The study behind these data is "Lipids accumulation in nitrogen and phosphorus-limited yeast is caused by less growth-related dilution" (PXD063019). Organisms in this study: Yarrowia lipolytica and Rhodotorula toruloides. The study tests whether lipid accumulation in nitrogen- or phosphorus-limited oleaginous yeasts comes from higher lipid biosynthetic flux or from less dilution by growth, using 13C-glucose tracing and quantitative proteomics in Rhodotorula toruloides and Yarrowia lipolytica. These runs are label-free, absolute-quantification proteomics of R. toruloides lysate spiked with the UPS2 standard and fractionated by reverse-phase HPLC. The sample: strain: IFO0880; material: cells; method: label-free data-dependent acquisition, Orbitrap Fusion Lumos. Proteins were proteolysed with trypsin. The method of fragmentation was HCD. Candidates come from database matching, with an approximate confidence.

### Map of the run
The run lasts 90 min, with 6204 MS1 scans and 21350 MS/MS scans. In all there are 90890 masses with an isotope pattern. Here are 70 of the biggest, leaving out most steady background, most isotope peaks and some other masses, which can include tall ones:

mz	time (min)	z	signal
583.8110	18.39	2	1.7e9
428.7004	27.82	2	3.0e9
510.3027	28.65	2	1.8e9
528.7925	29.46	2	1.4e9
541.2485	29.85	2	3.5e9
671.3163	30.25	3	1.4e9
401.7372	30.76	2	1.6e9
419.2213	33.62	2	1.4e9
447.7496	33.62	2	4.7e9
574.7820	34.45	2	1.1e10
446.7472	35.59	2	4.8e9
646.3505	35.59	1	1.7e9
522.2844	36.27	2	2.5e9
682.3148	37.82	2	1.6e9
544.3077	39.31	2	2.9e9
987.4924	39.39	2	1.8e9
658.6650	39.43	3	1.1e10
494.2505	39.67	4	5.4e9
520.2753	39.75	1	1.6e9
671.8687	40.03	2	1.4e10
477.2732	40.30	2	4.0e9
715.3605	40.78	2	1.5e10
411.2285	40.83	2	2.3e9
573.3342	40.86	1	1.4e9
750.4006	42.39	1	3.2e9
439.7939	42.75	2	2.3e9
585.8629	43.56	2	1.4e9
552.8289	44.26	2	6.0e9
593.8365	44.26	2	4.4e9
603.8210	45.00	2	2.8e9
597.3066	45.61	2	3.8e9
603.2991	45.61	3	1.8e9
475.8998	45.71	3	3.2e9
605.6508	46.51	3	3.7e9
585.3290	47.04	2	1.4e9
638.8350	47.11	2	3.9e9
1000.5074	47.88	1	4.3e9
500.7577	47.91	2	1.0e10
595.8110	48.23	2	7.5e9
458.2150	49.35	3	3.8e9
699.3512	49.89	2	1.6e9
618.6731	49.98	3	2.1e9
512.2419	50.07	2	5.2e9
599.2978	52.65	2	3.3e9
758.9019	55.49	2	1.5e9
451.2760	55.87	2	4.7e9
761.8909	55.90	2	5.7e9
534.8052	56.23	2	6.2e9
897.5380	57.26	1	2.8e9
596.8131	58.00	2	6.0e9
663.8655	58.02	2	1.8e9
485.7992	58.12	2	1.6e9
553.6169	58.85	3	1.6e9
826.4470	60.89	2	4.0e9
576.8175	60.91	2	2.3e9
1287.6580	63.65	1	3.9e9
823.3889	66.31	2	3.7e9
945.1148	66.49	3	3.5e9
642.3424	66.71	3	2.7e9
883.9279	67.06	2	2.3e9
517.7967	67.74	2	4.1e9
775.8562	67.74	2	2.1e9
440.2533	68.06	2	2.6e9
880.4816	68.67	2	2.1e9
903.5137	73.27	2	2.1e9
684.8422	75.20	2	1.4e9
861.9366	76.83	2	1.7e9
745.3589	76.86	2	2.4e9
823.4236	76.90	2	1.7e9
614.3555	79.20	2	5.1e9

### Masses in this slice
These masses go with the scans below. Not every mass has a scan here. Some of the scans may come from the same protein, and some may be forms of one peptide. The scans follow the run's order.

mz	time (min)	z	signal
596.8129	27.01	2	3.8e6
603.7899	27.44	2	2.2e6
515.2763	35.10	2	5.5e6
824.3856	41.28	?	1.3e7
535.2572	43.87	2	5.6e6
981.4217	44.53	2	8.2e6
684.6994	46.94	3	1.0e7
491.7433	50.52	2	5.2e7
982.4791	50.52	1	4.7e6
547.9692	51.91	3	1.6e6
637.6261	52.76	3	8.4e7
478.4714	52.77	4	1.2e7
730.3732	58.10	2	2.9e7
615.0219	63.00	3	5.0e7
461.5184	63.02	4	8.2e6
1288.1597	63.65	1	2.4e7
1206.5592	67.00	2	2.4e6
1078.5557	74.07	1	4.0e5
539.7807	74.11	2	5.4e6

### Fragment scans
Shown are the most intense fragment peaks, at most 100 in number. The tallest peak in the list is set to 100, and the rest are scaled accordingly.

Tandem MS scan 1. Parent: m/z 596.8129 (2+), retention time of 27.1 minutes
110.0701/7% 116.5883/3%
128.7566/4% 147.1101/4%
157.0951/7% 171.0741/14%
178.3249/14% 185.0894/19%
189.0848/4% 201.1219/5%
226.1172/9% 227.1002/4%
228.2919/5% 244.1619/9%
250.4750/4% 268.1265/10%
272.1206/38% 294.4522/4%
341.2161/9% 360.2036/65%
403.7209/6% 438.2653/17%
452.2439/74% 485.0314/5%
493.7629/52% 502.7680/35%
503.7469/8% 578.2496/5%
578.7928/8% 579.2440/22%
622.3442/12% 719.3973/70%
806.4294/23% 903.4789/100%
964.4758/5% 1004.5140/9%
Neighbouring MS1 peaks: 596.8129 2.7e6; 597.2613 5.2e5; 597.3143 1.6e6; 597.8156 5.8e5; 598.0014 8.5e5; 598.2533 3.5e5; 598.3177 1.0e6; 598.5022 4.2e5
What each peak is: 147.1101 [y1], 157.0951 [int. PS-CO], 171.0741 [b2-H2O], 185.0894 [int. PS], 189.0848 [b2], 244.1619 [y2], 272.1206 [b3-H2O], 341.2161 [y3], 360.2036 [y7++], 403.7209 [y8++], 438.2653 [y4], 452.2439 [y9++], 493.7629 [y10-H2O++], 502.7680 [y10++], 622.3442 [y6], 719.3973 [y7], 806.4294 [y8], 903.4789 [y9], 1004.5140 [y10]
Top candidate: STTPSPPSPPPK
Est. probability: 0.99
Not ruled out: none
From: FAD-binding FR-type domain-containing protein (AAT19DRAFT_12471, A0A2T0AGB6)

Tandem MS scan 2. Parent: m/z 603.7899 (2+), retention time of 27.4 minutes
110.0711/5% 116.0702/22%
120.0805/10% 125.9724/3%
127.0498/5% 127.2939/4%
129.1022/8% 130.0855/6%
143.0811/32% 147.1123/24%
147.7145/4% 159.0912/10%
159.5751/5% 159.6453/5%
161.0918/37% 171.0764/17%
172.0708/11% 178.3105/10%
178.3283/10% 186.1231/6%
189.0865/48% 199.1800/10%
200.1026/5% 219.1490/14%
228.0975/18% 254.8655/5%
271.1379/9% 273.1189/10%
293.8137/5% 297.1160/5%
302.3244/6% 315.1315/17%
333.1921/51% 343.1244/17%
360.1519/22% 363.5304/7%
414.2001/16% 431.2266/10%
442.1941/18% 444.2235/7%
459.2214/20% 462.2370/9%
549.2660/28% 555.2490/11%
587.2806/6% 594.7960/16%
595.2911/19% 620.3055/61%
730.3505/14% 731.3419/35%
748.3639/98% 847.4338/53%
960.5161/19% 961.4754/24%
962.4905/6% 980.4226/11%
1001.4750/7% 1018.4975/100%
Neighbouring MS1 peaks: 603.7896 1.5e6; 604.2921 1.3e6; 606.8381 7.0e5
What each peak is: 129.1022 [y1-H2O], 130.0855 [y1-NH3], 147.1123 [y1], 159.0912 [W immonium], 161.0918 [a2], 171.0764 [b2-H2O], 172.0708 [int. GN], 189.0865 [b2], 200.1026 [int. QA], 228.0975 [b3-H2O], 273.1189 [int. TGN], 333.1921 [y2], 343.1244 [b4-NH3], 360.1519 [b4], 431.2266 [a5], 442.1941 [b5-NH3], 444.2235 [y3-H2O], 459.2214 [b5], 462.2370 [y3], 549.2660 [y4], 587.2806 [b6], 620.3055 [y5], 730.3505 [y6-H2O], 731.3419 [y6-NH3], 748.3639 [y6], 847.4338 [y7], 961.4754 [y8], 1001.4750 [y9-NH3], 1018.4975 [y9]
Top candidate: STGNVQASEWK
Est. probability: 0.99
Not ruled out: none
From: BY PROTMAP: gi|472586077|gb|EMS23619.1| aspartate aminotransferase [Rhodosporidium toruloides NP11] (FGENESH: predicted gene_1.151, A0A0K3C775)

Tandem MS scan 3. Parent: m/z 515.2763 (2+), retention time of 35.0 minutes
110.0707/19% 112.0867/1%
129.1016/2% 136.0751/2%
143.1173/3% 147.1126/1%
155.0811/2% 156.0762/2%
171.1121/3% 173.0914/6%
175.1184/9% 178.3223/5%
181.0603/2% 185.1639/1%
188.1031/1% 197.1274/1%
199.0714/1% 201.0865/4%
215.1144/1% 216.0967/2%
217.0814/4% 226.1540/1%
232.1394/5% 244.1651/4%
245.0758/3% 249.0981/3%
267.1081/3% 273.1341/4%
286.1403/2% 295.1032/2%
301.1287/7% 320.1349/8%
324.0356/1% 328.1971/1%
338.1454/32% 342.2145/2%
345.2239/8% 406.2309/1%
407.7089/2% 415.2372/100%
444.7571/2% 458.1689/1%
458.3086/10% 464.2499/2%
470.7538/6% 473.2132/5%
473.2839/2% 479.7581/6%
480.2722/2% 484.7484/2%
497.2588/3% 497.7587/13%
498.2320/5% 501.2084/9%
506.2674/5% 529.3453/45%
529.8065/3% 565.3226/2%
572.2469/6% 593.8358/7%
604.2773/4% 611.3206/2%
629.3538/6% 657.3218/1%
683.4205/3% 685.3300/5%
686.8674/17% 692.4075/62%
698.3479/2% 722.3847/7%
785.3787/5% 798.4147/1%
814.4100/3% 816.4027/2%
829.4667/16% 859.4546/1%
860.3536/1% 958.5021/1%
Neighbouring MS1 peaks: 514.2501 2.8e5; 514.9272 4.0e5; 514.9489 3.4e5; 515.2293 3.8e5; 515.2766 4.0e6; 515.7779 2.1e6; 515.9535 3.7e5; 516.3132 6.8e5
What each peak is: 110.0707 [H immonium], 112.0867 [R-NH3 immonium], 136.0751 [Y immonium], 143.1173 [int. LG-CO], 171.1121 [int. LG], 173.0914 [a2], 175.1184 [y1], 201.0865 [b2], 215.1144 [y2-NH3], 232.1394 [y2], 249.0981 [int. EH-H2O], 267.1081 [int. EH], 273.1341 [int. HY-CO], 301.1287 [int. HY], 320.1349 [b3-H2O], 328.1971 [y3-NH3], 338.1454 [b3], 345.2239 [y3], 415.2372 [y7++], 458.3086 [y4], 470.7538 [y8-H2O++], 473.2132 [a4], 479.7581 [y8++], 501.2084 [b4], 506.2674 [precursor-H2O++], 529.3453 [y5], 572.2469 [b5], 685.3300 [b6], 692.4075 [y6], 798.4147 [b7], 829.4667 [y7], 958.5021 [y8]
Top candidate: AEHYAILGR
Est. probability: 0.99
Not ruled out: none
From: Cytochrome b5 heme-binding domain-containing protein (FGENESH: predicted gene_16.139, A0A0K3CRC4)

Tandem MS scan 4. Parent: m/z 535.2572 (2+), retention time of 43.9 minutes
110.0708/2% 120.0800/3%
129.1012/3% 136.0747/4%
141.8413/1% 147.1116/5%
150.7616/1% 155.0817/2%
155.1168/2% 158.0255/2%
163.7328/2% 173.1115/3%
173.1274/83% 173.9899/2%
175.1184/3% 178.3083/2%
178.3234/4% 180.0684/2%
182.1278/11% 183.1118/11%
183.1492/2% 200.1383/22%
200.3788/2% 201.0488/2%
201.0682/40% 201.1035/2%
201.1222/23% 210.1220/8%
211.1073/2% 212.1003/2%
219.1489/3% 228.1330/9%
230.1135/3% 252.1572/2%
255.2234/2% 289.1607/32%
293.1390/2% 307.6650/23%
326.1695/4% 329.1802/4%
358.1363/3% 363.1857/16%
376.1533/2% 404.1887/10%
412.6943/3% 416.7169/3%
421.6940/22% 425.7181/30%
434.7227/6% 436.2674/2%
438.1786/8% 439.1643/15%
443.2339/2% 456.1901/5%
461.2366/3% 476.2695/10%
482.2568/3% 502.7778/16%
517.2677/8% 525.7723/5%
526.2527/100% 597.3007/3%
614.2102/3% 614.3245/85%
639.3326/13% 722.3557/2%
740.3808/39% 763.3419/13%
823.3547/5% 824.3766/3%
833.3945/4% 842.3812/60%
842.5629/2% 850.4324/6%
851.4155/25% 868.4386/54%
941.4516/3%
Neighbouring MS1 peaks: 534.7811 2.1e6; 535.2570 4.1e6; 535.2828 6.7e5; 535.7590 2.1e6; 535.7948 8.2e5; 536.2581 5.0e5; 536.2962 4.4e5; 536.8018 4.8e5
What each peak is: 175.1184 [y1], 200.1383 [a2], 210.1220 [b2-H2O], 211.1073 [b2-NH3], 228.1330 [b2], 289.1607 [y2], 307.6650 [y5++], 326.1695 [int. PLD], 404.1887 [y3], 421.6940 [y6++], 438.1786 [b3-H2O], 439.1643 [b3-NH3], 456.1901 [b3], 517.2677 [y4], 526.2527 [precursor-H2O++], 597.3007 [y5-NH3], 614.3245 [y5], 763.3419 [b6-H2O], 824.3766 [y6-H2O], 842.3812 [y6], 941.4516 [y7]
Top candidate: QVC[Nethylmaleimide]PLDNR
Est. probability: 0.99
Not ruled out: none
From: RING-box protein 1 (Rt10032_c01g0300, A0A511K7F6)
Looks chimeric with: SLQTYLSEK, charge 2, m/z 534.78; its peaks: 147.1116 [y1], 201.1222 [b2], 329.1802 [b3], 363.1857 [y3], 476.2695 [y4], 639.3326 [y5], 740.3808 [y6], 868.4386 [y7]

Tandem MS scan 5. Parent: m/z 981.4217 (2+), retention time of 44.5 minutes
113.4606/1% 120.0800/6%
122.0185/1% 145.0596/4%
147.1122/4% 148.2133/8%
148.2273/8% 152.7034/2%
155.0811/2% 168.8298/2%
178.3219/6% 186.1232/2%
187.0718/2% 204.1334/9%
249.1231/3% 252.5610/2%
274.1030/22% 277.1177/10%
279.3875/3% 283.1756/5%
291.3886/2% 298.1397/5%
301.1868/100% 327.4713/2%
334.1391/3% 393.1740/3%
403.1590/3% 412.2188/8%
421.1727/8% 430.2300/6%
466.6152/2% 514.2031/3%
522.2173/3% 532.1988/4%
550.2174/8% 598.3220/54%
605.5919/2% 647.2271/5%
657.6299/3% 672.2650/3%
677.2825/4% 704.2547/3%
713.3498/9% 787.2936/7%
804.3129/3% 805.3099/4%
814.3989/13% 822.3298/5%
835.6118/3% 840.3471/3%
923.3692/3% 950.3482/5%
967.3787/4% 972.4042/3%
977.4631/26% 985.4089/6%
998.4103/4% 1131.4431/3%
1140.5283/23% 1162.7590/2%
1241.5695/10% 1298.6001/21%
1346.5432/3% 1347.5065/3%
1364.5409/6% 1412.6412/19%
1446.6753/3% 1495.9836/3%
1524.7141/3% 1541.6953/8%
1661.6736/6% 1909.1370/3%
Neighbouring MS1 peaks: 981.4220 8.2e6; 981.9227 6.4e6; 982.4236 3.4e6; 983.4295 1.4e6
What each peak is: 120.0800 [F immonium], 145.0596 [b2], 147.1122 [y1], 155.0811 [int. PG], 186.1232 [y2-H2O], 187.0718 [int. GE], 204.1334 [y2], 249.1231 [int. EF-CO], 274.1030 [b3], 277.1177 [int. EF], 283.1756 [y3-H2O], 298.1397 [int. PAE], 301.1868 [y3], 334.1391 [int. GEF], 403.1590 [b4-H2O], 412.2188 [y4-H2O], 421.1727 [b4], 430.2300 [y4], 532.1988 [b5-H2O], 550.2174 [b5], 598.3220 [y6], 647.2271 [b6-NH3], 704.2547 [b7-NH3], 713.3498 [y7], 804.3129 [b8-H2O], 805.3099 [b8-NH3], 814.3989 [y8], 822.3298 [b8], 967.3787 [b9-H2O], 972.4042 [precursor-H2O++], 977.4631 [y9], 985.4089 [b9], 1131.4431 [b10-NH3], 1140.5283 [y10], 1241.5695 [y11], 1298.6001 [y12], 1346.5432 [b12-H2O], 1347.5065 [b12-NH3], 1364.5409 [b12], 1412.6412 [y13], 1541.6953 [y14], 1661.6736 [b15]
Top candidate: SGEFENGTYYTDPAEPGK
Est. probability: 0.99
Not ruled out: none
From: BY PROTMAP: gi|647400293|emb|CDR45635.1| RHTO0S11e02828g1_1 [Rhodosporidium toruloides] (FGENESH: predicted gene_3.101, A0A0K3C7W8)

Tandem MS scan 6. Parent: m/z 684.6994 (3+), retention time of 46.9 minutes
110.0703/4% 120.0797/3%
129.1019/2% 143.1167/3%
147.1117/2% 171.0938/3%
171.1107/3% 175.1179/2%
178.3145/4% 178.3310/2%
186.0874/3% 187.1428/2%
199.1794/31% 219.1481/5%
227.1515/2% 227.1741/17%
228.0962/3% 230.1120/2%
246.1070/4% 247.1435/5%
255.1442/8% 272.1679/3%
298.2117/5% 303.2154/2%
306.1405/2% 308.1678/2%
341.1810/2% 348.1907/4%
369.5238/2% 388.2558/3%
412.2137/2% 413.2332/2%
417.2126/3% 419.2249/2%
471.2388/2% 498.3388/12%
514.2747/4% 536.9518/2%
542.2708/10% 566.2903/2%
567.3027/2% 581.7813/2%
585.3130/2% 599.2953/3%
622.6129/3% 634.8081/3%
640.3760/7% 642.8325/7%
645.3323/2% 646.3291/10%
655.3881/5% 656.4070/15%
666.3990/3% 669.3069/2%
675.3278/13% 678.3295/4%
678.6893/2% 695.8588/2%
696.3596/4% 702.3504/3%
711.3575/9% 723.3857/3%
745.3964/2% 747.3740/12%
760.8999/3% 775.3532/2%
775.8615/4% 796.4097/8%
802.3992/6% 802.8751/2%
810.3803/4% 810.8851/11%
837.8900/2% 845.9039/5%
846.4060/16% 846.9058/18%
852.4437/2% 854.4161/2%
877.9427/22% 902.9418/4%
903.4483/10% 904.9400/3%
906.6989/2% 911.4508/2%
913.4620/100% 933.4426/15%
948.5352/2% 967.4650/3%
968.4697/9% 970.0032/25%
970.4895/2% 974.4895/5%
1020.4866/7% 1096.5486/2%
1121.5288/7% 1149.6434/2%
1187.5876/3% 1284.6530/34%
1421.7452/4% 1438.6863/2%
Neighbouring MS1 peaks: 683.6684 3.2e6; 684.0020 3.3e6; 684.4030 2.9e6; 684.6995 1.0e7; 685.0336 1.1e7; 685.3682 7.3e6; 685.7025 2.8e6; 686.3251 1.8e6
What each peak is: 110.0703 [H immonium], 129.1019 [y1-H2O], 143.1167 [int. AV-CO], 147.1117 [y1], 171.1107 [int. AV], 186.0874 [int. GQ], 199.1794 [a2], 227.1741 [b2], 230.1120 [int. ATG], 298.2117 [b3], 348.1907 [int. LAY], 388.2558 [y3], 419.2249 [int. LAYA], 642.8325 [y13++], 678.6893 [precursor-H2O+++], 702.3504 [y14-H2O++], 711.3575 [y14++], 745.3964 [y6], 760.8999 [y15++], 796.4097 [y16++], 802.3992 [y7], 877.9427 [y17++], 903.4483 [y8], 904.9400 [y18-NH3++], 913.4620 [y18++], 970.0032 [y19++], 974.4895 [y9], 1149.6434 [b12], 1187.5876 [y12], 1284.6530 [y13]
Top candidate: ILAYAVHPGGVATGQNDQIK
Est. probability: 0.99
Not ruled out: none
From: BY PROTMAP: gi|647400293|emb|CDR45635.1| RHTO0S11e02828g1_1 [Rhodosporidium toruloides] (FGENESH: predicted gene_3.101, A0A0K3C7W8)

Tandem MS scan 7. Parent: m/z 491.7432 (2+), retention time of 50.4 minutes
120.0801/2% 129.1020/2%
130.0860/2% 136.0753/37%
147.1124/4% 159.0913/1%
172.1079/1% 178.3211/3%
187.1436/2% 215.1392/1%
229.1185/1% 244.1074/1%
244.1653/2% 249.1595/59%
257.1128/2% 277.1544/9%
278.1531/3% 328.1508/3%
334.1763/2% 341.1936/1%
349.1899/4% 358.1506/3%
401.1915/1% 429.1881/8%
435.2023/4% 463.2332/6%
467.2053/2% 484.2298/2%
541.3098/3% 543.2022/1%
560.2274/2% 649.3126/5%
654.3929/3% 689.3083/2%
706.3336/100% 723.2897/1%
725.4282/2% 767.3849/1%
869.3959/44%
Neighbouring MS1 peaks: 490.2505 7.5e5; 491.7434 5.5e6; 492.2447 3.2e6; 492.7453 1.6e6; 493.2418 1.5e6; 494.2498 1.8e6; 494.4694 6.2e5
What each peak is: 129.1020 [y1-H2O], 130.0860 [y1-NH3], 136.0753 [Y immonium], 147.1124 [y1], 159.0913 [W immonium], 244.1074 [int. GW], 249.1595 [a2], 277.1544 [b2], 278.1531 [y2], 334.1763 [b3], 349.1899 [y3], 358.1506 [int. GWN], 429.1881 [int. GWNA], 435.2023 [y7++], 463.2332 [y4], 649.3126 [y5], 689.3083 [y6-NH3], 706.3336 [y6], 869.3959 [y7]
Top candidate: LYGWNAMK
Est. probability: 0.99
Not ruled out: none
From: Eukaryotic translation initiation factor 5B (FGENESH: predicted gene_5.522, A0A0K3CIQ8)

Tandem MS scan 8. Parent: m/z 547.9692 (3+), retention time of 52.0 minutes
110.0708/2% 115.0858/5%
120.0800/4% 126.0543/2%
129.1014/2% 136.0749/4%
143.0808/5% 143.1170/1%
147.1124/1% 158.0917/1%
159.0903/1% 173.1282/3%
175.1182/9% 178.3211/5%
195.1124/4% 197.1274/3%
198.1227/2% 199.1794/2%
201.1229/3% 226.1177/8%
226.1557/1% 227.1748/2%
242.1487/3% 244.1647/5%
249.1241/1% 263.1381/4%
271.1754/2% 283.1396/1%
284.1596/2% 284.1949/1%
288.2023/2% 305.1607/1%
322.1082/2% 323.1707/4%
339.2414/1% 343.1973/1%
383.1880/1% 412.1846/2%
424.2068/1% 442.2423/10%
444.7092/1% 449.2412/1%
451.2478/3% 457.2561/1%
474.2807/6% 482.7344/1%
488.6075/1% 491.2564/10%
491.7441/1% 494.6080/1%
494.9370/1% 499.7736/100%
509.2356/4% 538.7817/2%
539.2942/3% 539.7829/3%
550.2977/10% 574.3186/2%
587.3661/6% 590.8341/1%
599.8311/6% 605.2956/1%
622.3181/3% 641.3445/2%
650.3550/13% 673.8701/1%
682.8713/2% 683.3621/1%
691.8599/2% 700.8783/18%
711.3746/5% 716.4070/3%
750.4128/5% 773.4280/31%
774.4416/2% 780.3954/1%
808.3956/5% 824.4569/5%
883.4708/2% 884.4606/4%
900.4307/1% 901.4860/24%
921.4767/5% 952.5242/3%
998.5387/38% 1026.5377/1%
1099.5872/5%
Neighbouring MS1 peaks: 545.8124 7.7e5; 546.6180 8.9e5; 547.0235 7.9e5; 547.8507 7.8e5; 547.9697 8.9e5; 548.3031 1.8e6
What each peak is: 110.0708 [H immonium], 115.0858 [a2], 120.0800 [F immonium], 129.1014 [y1-H2O], 143.0808 [b2], 147.1124 [y1], 226.1557 [y2-H2O], 242.1487 [b3], 244.1647 [y2], 343.1973 [b4], 449.2412 [int. TTVF], 550.2977 [y9++], 574.3186 [y5], 599.8311 [y10++], 641.3445 [y11-H2O++], 650.3550 [y11++], 700.8783 [y12++], 711.3746 [y6], 750.4128 [y13++], 824.4569 [y7], 952.5242 [y8], 1099.5872 [y9]
Top candidate: AAVTTVFQIHTTQPK
Est. probability: 0.99
Not ruled out: none
From: RNA helicase (RHTO0S_01e00298g, A0A061AD61)

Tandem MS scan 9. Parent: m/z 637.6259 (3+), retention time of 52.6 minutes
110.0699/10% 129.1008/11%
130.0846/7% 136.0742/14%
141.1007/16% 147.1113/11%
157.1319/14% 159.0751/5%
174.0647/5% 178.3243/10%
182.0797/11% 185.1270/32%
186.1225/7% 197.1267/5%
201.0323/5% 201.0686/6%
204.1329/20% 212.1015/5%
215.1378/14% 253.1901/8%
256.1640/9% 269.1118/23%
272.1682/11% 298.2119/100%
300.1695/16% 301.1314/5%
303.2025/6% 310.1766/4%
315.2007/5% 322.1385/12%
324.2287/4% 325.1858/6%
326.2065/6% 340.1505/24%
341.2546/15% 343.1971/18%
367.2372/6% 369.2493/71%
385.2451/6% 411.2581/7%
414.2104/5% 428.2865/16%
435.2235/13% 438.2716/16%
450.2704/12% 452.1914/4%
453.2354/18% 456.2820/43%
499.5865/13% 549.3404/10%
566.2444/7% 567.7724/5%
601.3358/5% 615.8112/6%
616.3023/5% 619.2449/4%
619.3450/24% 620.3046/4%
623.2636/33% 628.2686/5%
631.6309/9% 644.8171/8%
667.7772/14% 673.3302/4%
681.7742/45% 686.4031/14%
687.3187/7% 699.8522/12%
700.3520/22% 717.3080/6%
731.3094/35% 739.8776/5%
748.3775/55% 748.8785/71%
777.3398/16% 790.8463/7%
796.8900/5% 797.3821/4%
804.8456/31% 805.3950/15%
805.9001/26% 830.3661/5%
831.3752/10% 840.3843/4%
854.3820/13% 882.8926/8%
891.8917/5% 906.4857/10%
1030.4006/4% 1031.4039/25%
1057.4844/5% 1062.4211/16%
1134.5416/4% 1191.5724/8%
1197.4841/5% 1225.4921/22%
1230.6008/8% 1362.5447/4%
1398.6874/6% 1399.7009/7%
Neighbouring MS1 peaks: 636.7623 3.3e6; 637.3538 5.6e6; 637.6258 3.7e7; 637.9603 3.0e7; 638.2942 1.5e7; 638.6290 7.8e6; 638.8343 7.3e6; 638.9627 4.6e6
What each peak is: 110.0699 [H immonium], 130.0846 [y1-NH3], 136.0742 [Y immonium], 147.1113 [y1], 204.1329 [y2], 303.2025 [y3], 450.2704 [y4], 549.3404 [y5], 566.2444 [b4], 567.7724 [y9++], 623.2636 [b5], 631.6309 [precursor-H2O+++], 644.8171 [y11++], 673.3302 [y12++], 681.7742 [b11++], 686.4031 [y6], 731.3094 [b12++], 777.3398 [b7], 804.8456 [b13++], 854.3820 [b14++], 882.8926 [b15++], 906.4857 [y8], 1062.4211 [b9], 1134.5416 [y9], 1191.5724 [y10], 1197.4841 [a10], 1225.4921 [b10], 1362.5447 [b11]
Top candidate: RDMYGPGC[Nethylmaleimide]GYHVFVGK
Est. probability: 0.99
Not ruled out: none
From: Cytochrome b5 heme-binding domain-containing protein (FGENESH: predicted gene_16.139, A0A0K3CRC4)

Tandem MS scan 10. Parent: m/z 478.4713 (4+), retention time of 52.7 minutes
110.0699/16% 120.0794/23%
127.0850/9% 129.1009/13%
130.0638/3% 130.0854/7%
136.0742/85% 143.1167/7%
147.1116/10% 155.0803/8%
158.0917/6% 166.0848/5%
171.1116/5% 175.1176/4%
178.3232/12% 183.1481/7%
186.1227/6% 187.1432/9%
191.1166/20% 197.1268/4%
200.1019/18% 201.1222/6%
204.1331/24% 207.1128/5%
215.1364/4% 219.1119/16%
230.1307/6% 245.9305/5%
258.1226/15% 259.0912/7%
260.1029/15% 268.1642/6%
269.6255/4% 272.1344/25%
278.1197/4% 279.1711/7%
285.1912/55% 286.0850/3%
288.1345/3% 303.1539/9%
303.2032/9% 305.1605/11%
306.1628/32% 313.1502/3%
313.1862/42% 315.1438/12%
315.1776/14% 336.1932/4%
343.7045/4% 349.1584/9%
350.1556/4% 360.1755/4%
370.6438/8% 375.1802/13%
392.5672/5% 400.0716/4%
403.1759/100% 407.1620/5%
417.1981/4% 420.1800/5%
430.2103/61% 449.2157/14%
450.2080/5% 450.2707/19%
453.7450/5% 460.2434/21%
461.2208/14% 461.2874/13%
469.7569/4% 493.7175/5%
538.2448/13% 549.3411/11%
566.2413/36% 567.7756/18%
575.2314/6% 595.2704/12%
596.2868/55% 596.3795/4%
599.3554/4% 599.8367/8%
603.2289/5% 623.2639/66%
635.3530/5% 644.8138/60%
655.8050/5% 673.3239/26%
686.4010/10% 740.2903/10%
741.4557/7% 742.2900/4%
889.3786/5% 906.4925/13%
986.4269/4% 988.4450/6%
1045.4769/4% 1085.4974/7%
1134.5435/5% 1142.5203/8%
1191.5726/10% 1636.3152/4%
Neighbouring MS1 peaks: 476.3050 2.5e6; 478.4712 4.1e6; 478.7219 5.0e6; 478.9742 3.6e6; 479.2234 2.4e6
Same neutral mass as scan 9, at another charge and at about the same time. Shared peaks include scan 9's y5, y6, y8, y9, y9++, y10, y11++ and y12++.
What each peak is: 110.0699 [H immonium], 120.0794 [F immonium], 129.1009 [y1-H2O], 130.0854 [y1-NH3], 136.0742 [Y immonium], 147.1116 [y1], 155.0803 [int. GP], 186.1227 [y2-H2O], 204.1331 [y2], 272.1344 [b2], 285.1912 [y3-H2O], 286.0850 [int. GC[Nethylmaleimide]], 303.2032 [y3], 343.7045 [y6++], 375.1802 [a3], 403.1759 [b3], 430.2103 [y11+++], 449.2157 [y12+++], 450.2707 [y4], 453.7450 [y8++], 538.2448 [a4], 549.3411 [y5], 566.2413 [b4], 567.7756 [y9++], 595.2704 [a5], 596.2868 [y10++], 603.2289 [int. PGC[Nethylmaleimide]GY], 623.2639 [b5], 644.8138 [y11++], 673.3239 [y12++], 686.4010 [y6], 906.4925 [y8], 1134.5435 [y9], 1191.5726 [y10]
Top candidate: RDMYGPGC[Nethylmaleimide]GYHVFVGK
Est. probability: 0.99
Not ruled out: none
From: Cytochrome b5 heme-binding domain-containing protein (FGENESH: predicted gene_16.139, A0A0K3CRC4)

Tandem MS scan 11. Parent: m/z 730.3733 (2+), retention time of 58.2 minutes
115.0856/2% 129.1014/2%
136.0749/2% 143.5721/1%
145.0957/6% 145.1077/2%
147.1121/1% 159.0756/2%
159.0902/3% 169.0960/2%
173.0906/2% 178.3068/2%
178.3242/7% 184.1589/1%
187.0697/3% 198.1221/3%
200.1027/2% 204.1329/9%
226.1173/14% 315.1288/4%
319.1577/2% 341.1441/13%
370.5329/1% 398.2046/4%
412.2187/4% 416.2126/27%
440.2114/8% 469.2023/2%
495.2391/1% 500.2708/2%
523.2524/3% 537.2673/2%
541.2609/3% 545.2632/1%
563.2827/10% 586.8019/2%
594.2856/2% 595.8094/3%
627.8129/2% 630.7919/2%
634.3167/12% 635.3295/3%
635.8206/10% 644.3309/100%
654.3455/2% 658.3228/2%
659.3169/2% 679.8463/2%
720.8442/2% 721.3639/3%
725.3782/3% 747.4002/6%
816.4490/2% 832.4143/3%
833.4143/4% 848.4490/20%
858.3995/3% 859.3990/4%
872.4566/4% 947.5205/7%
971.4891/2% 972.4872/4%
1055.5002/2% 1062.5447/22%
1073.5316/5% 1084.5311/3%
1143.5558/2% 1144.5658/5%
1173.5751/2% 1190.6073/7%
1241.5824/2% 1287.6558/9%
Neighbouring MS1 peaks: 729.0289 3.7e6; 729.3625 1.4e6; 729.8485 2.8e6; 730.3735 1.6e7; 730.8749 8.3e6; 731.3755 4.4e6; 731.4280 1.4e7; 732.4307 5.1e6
What each peak is: 129.1014 [y1-H2O], 145.0957 [a2], 147.1121 [y1], 169.0960 [int. AP], 173.0906 [b2], 198.1221 [int. PQ-CO], 204.1329 [y2], 226.1173 [int. PQ], 319.1577 [y3], 341.1441 [int. PQD], 398.2046 [b4], 416.2126 [y4], 440.2114 [int. PQDV], 541.2609 [int. PQDVT], 545.2632 [y5-H2O], 563.2827 [y5], 586.8019 [y11-H2O++], 594.2856 [b6-H2O], 595.8094 [y11++], 634.3167 [y6], 635.3295 [y12-H2O++], 635.8206 [y12-NH3++], 644.3309 [y12++], 654.3455 [int. PQDVTI], 679.8463 [y13++], 721.3639 [precursor-H2O++], 747.4002 [y7], 848.4490 [y8], 947.5205 [y9], 1062.5447 [y10], 1173.5751 [y11-NH3], 1190.6073 [y11], 1287.6558 [y12]
Top candidate: TAPQDVTIAFPDGK
Est. probability: 0.99
Not ruled out: none
From: FAD-binding FR-type domain-containing protein (AAT19DRAFT_12471, A0A2T0AGB6)

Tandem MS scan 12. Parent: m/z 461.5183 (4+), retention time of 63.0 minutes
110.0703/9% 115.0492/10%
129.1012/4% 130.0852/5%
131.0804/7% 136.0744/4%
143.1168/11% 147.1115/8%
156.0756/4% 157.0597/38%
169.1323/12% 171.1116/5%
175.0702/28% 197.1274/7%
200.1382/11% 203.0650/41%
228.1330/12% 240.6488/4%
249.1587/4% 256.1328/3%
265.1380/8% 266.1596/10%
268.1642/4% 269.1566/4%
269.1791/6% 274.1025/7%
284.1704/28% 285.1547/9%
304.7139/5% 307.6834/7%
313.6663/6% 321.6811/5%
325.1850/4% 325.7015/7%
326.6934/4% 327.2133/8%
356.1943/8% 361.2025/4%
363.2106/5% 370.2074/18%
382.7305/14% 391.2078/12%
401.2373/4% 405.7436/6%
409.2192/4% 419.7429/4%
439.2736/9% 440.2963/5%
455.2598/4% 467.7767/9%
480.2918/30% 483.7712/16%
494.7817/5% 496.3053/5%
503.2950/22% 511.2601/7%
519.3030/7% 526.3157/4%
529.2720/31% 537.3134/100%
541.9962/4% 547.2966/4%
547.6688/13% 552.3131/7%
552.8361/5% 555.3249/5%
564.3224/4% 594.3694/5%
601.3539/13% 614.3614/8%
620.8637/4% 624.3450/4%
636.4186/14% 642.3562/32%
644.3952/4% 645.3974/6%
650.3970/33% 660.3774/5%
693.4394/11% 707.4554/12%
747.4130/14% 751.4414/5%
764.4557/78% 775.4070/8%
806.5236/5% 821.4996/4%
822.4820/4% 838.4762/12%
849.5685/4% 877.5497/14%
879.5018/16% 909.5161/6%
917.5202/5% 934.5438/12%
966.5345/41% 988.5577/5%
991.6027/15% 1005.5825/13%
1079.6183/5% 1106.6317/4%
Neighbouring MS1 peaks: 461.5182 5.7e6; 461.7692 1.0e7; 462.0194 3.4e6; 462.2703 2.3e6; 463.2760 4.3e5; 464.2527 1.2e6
What each peak is: 110.0703 [H immonium], 129.1012 [y1-H2O], 130.0852 [y1-NH3], 143.1168 [int. AV-CO], 147.1115 [y1], 169.1323 [int. PV-CO], 171.1116 [int. AV], 175.0702 [a2], 197.1274 [int. PV], 200.1382 [int. IN-CO], 203.0650 [b2], 228.1330 [int. IN], 240.6488 [y4++], 256.1328 [b5-H2O++], 265.1380 [b5++], 266.1596 [y2-H2O], 268.1642 [int. PVA], 269.1566 [y5++], 274.1025 [b3], 284.1704 [y2], 285.1547 [int. GIN], 321.6811 [b6++], 325.1850 [int. PVAG], 325.7015 [y6++], 327.2133 [int. AVR], 356.1943 [int. AGIN], 361.2025 [b7-H2O++], 370.2074 [b7++], 391.2078 [int. GPVH], 401.2373 [y12+++], 419.7429 [b8++], 440.2963 [int. AVRI], 455.2598 [b9++], 467.7767 [y9++], 480.2918 [y4], 483.7712 [b10++], 494.7817 [y10-NH3++], 503.2950 [y10++], 511.2601 [b5-H2O], 529.2720 [b5], 537.3134 [y5], 547.6688 [y16+++], 552.3131 [int. PVAGIN], 601.3539 [y12++], 614.3614 [a6], 624.3450 [b6-H2O], 642.3562 [b6], 650.3970 [y6], 747.4130 [y7-NH3], 838.4762 [b8], 909.5161 [b9], 917.5202 [y9-NH3], 934.5438 [y9], 966.5345 [b10], 988.5577 [y10-NH3], 1005.5825 [y10], 1079.6183 [b11]
Top candidate: SDAVRIPVAGINIGPVHK
Est. probability: 0.99
Not ruled out: none
From: Eukaryotic translation initiation factor 5B (FGENESH: predicted gene_5.522, A0A0K3CIQ8)

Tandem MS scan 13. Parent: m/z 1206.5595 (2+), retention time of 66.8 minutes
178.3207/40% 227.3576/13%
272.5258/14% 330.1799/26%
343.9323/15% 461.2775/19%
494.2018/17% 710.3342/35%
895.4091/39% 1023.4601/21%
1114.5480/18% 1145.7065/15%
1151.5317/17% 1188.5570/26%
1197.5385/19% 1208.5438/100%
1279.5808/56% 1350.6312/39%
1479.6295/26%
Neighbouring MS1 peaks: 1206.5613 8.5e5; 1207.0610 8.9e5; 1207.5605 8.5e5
What each peak is: 330.1799 [b3-H2O], 461.2775 [b4], 710.3342 [y8], 895.4091 [y10], 1023.4601 [y11], 1151.5317 [y13], 1197.5385 [precursor-H2O++], 1208.5438 [y14], 1279.5808 [y15], 1350.6312 [y16]
Top candidate: FSLLLDDEEAAGGAQGQGSSSSSAK
Est. probability: 0.90
Not ruled out: none
From: RNA helicase (RHTO0S_01e00298g, A0A061AD61)

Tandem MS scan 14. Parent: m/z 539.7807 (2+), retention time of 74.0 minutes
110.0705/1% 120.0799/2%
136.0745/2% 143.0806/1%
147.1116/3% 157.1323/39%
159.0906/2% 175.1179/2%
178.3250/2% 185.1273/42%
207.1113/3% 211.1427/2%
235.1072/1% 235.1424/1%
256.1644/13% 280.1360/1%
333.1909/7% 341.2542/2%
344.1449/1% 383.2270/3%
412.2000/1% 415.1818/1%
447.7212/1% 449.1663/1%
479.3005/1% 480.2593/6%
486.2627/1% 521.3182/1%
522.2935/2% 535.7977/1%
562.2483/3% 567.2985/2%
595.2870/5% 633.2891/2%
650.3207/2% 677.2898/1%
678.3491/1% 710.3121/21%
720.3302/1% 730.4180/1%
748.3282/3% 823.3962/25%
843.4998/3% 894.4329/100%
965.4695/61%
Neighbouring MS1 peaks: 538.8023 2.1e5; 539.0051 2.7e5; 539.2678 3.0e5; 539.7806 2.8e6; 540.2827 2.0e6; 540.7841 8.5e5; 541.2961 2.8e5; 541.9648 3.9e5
What each peak is: 120.0799 [F immonium], 143.0806 [int. AA], 147.1116 [y1], 157.1323 [a2], 159.0906 [W immonium], 185.1273 [b2], 256.1644 [b3], 333.1909 [y2], 344.1449 [int. LDD], 412.2000 [y6++], 415.1818 [int. ALDD], 447.7212 [y7++], 480.2593 [y3], 595.2870 [y4], 710.3121 [y5], 823.3962 [y6], 894.4329 [y7], 965.4695 [y8]
Top candidate: IAALDDFWK
Est. probability: 0.99
Not ruled out: none
From: BY PROTMAP: gi|472586077|gb|EMS23619.1| aspartate aminotransferase [Rhodosporidium toruloides NP11] (FGENESH: predicted gene_1.151, A0A0K3C775)

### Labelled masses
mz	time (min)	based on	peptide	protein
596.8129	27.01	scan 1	STTPSPPSPPPK	FAD-binding FR-type domain-containing protein (A0A2T0AGB6)
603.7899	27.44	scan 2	STGNVQASEWK	BY PROTMAP: gi|472586077|gb|EMS23619.1| aspartate aminotransferase [Rhodosporidium toruloides NP11] (A0A0K3C775)
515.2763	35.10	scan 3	AEHYAILGR	Cytochrome b5 heme-binding domain-containing protein (A0A0K3CRC4)
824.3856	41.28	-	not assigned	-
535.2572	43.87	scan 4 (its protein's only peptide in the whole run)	QVC[Nethylmaleimide]PLDNR	RING-box protein 1 (A0A511K7F6) (rests on one peptide)
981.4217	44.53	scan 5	SGEFENGTYYTDPAEPGK	BY PROTMAP: gi|647400293|emb|CDR45635.1| RHTO0S11e02828g1_1 [Rhodosporidium toruloides] (A0A0K3C7W8)
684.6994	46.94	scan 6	ILAYAVHPGGVATGQNDQIK	BY PROTMAP: gi|647400293|emb|CDR45635.1| RHTO0S11e02828g1_1 [Rhodosporidium toruloides] (A0A0K3C7W8)
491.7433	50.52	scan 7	LYGWNAMK	Eukaryotic translation initiation factor 5B (A0A0K3CIQ8)
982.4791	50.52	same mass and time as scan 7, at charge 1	LYGWNAMK	Eukaryotic translation initiation factor 5B (A0A0K3CIQ8)
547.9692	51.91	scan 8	AAVTTVFQIHTTQPK	RNA helicase (A0A061AD61)
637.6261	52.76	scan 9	RDMYGPGC[Nethylmaleimide]GYHVFVGK	Cytochrome b5 heme-binding domain-containing protein (A0A0K3CRC4)
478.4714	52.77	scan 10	RDMYGPGC[Nethylmaleimide]GYHVFVGK	Cytochrome b5 heme-binding domain-containing protein (A0A0K3CRC4)
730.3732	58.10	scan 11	TAPQDVTIAFPDGK	FAD-binding FR-type domain-containing protein (A0A2T0AGB6)
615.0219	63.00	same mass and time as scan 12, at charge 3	SDAVRIPVAGINIGPVHK	Eukaryotic translation initiation factor 5B (A0A0K3CIQ8)
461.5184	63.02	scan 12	SDAVRIPVAGINIGPVHK	Eukaryotic translation initiation factor 5B (A0A0K3CIQ8)
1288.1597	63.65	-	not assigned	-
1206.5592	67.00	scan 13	FSLLLDDEEAAGGAQGQGSSSSSAK	RNA helicase (A0A061AD61)
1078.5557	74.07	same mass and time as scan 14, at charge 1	IAALDDFWK	BY PROTMAP: gi|472586077|gb|EMS23619.1| aspartate aminotransferase [Rhodosporidium toruloides NP11] (A0A0K3C775)
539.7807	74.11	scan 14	IAALDDFWK	BY PROTMAP: gi|472586077|gb|EMS23619.1| aspartate aminotransferase [Rhodosporidium toruloides NP11] (A0A0K3C775)

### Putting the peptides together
- Scans 1 and 11: 2 peptides of FAD-binding FR-type domain-containing protein (AAT19DRAFT_12471, A0A2T0AGB6). These scans cover residues 62-73 and 304-317 of its 376 residues.
- Scans 2 and 14: 2 peptides of BY PROTMAP: gi|472586077|gb|EMS23619.1| aspartate aminotransferase [Rhodosporidium toruloides NP11] (FGENESH: predicted gene_1.151, A0A0K3C775). These scans cover residues 191-201 and 269-277 of its 462 residues.
- Scans 3, 9 and 10: 2 peptides of Cytochrome b5 heme-binding domain-containing protein (FGENESH: predicted gene_16.139, A0A0K3CRC4). These scans cover residues 117-125 and 237-252 of its 302 residues.
- Scans 5 and 6: 2 peptides of BY PROTMAP: gi|647400293|emb|CDR45635.1| RHTO0S11e02828g1_1 [Rhodosporidium toruloides] (FGENESH: predicted gene_3.101, A0A0K3C7W8). These scans cover residues 249-268 and 308-325 of its 361 residues.
- Scans 7 and 12: 2 peptides of Eukaryotic translation initiation factor 5B (FGENESH: predicted gene_5.522, A0A0K3CIQ8). These scans cover residues 758-765 and 997-1014 of its 1227 residues.
- Scans 8 and 13: 2 peptides of RNA helicase (RHTO0S_01e00298g, A0A061AD61). These scans cover residues 98-122 and 655-669 of its 1115 residues.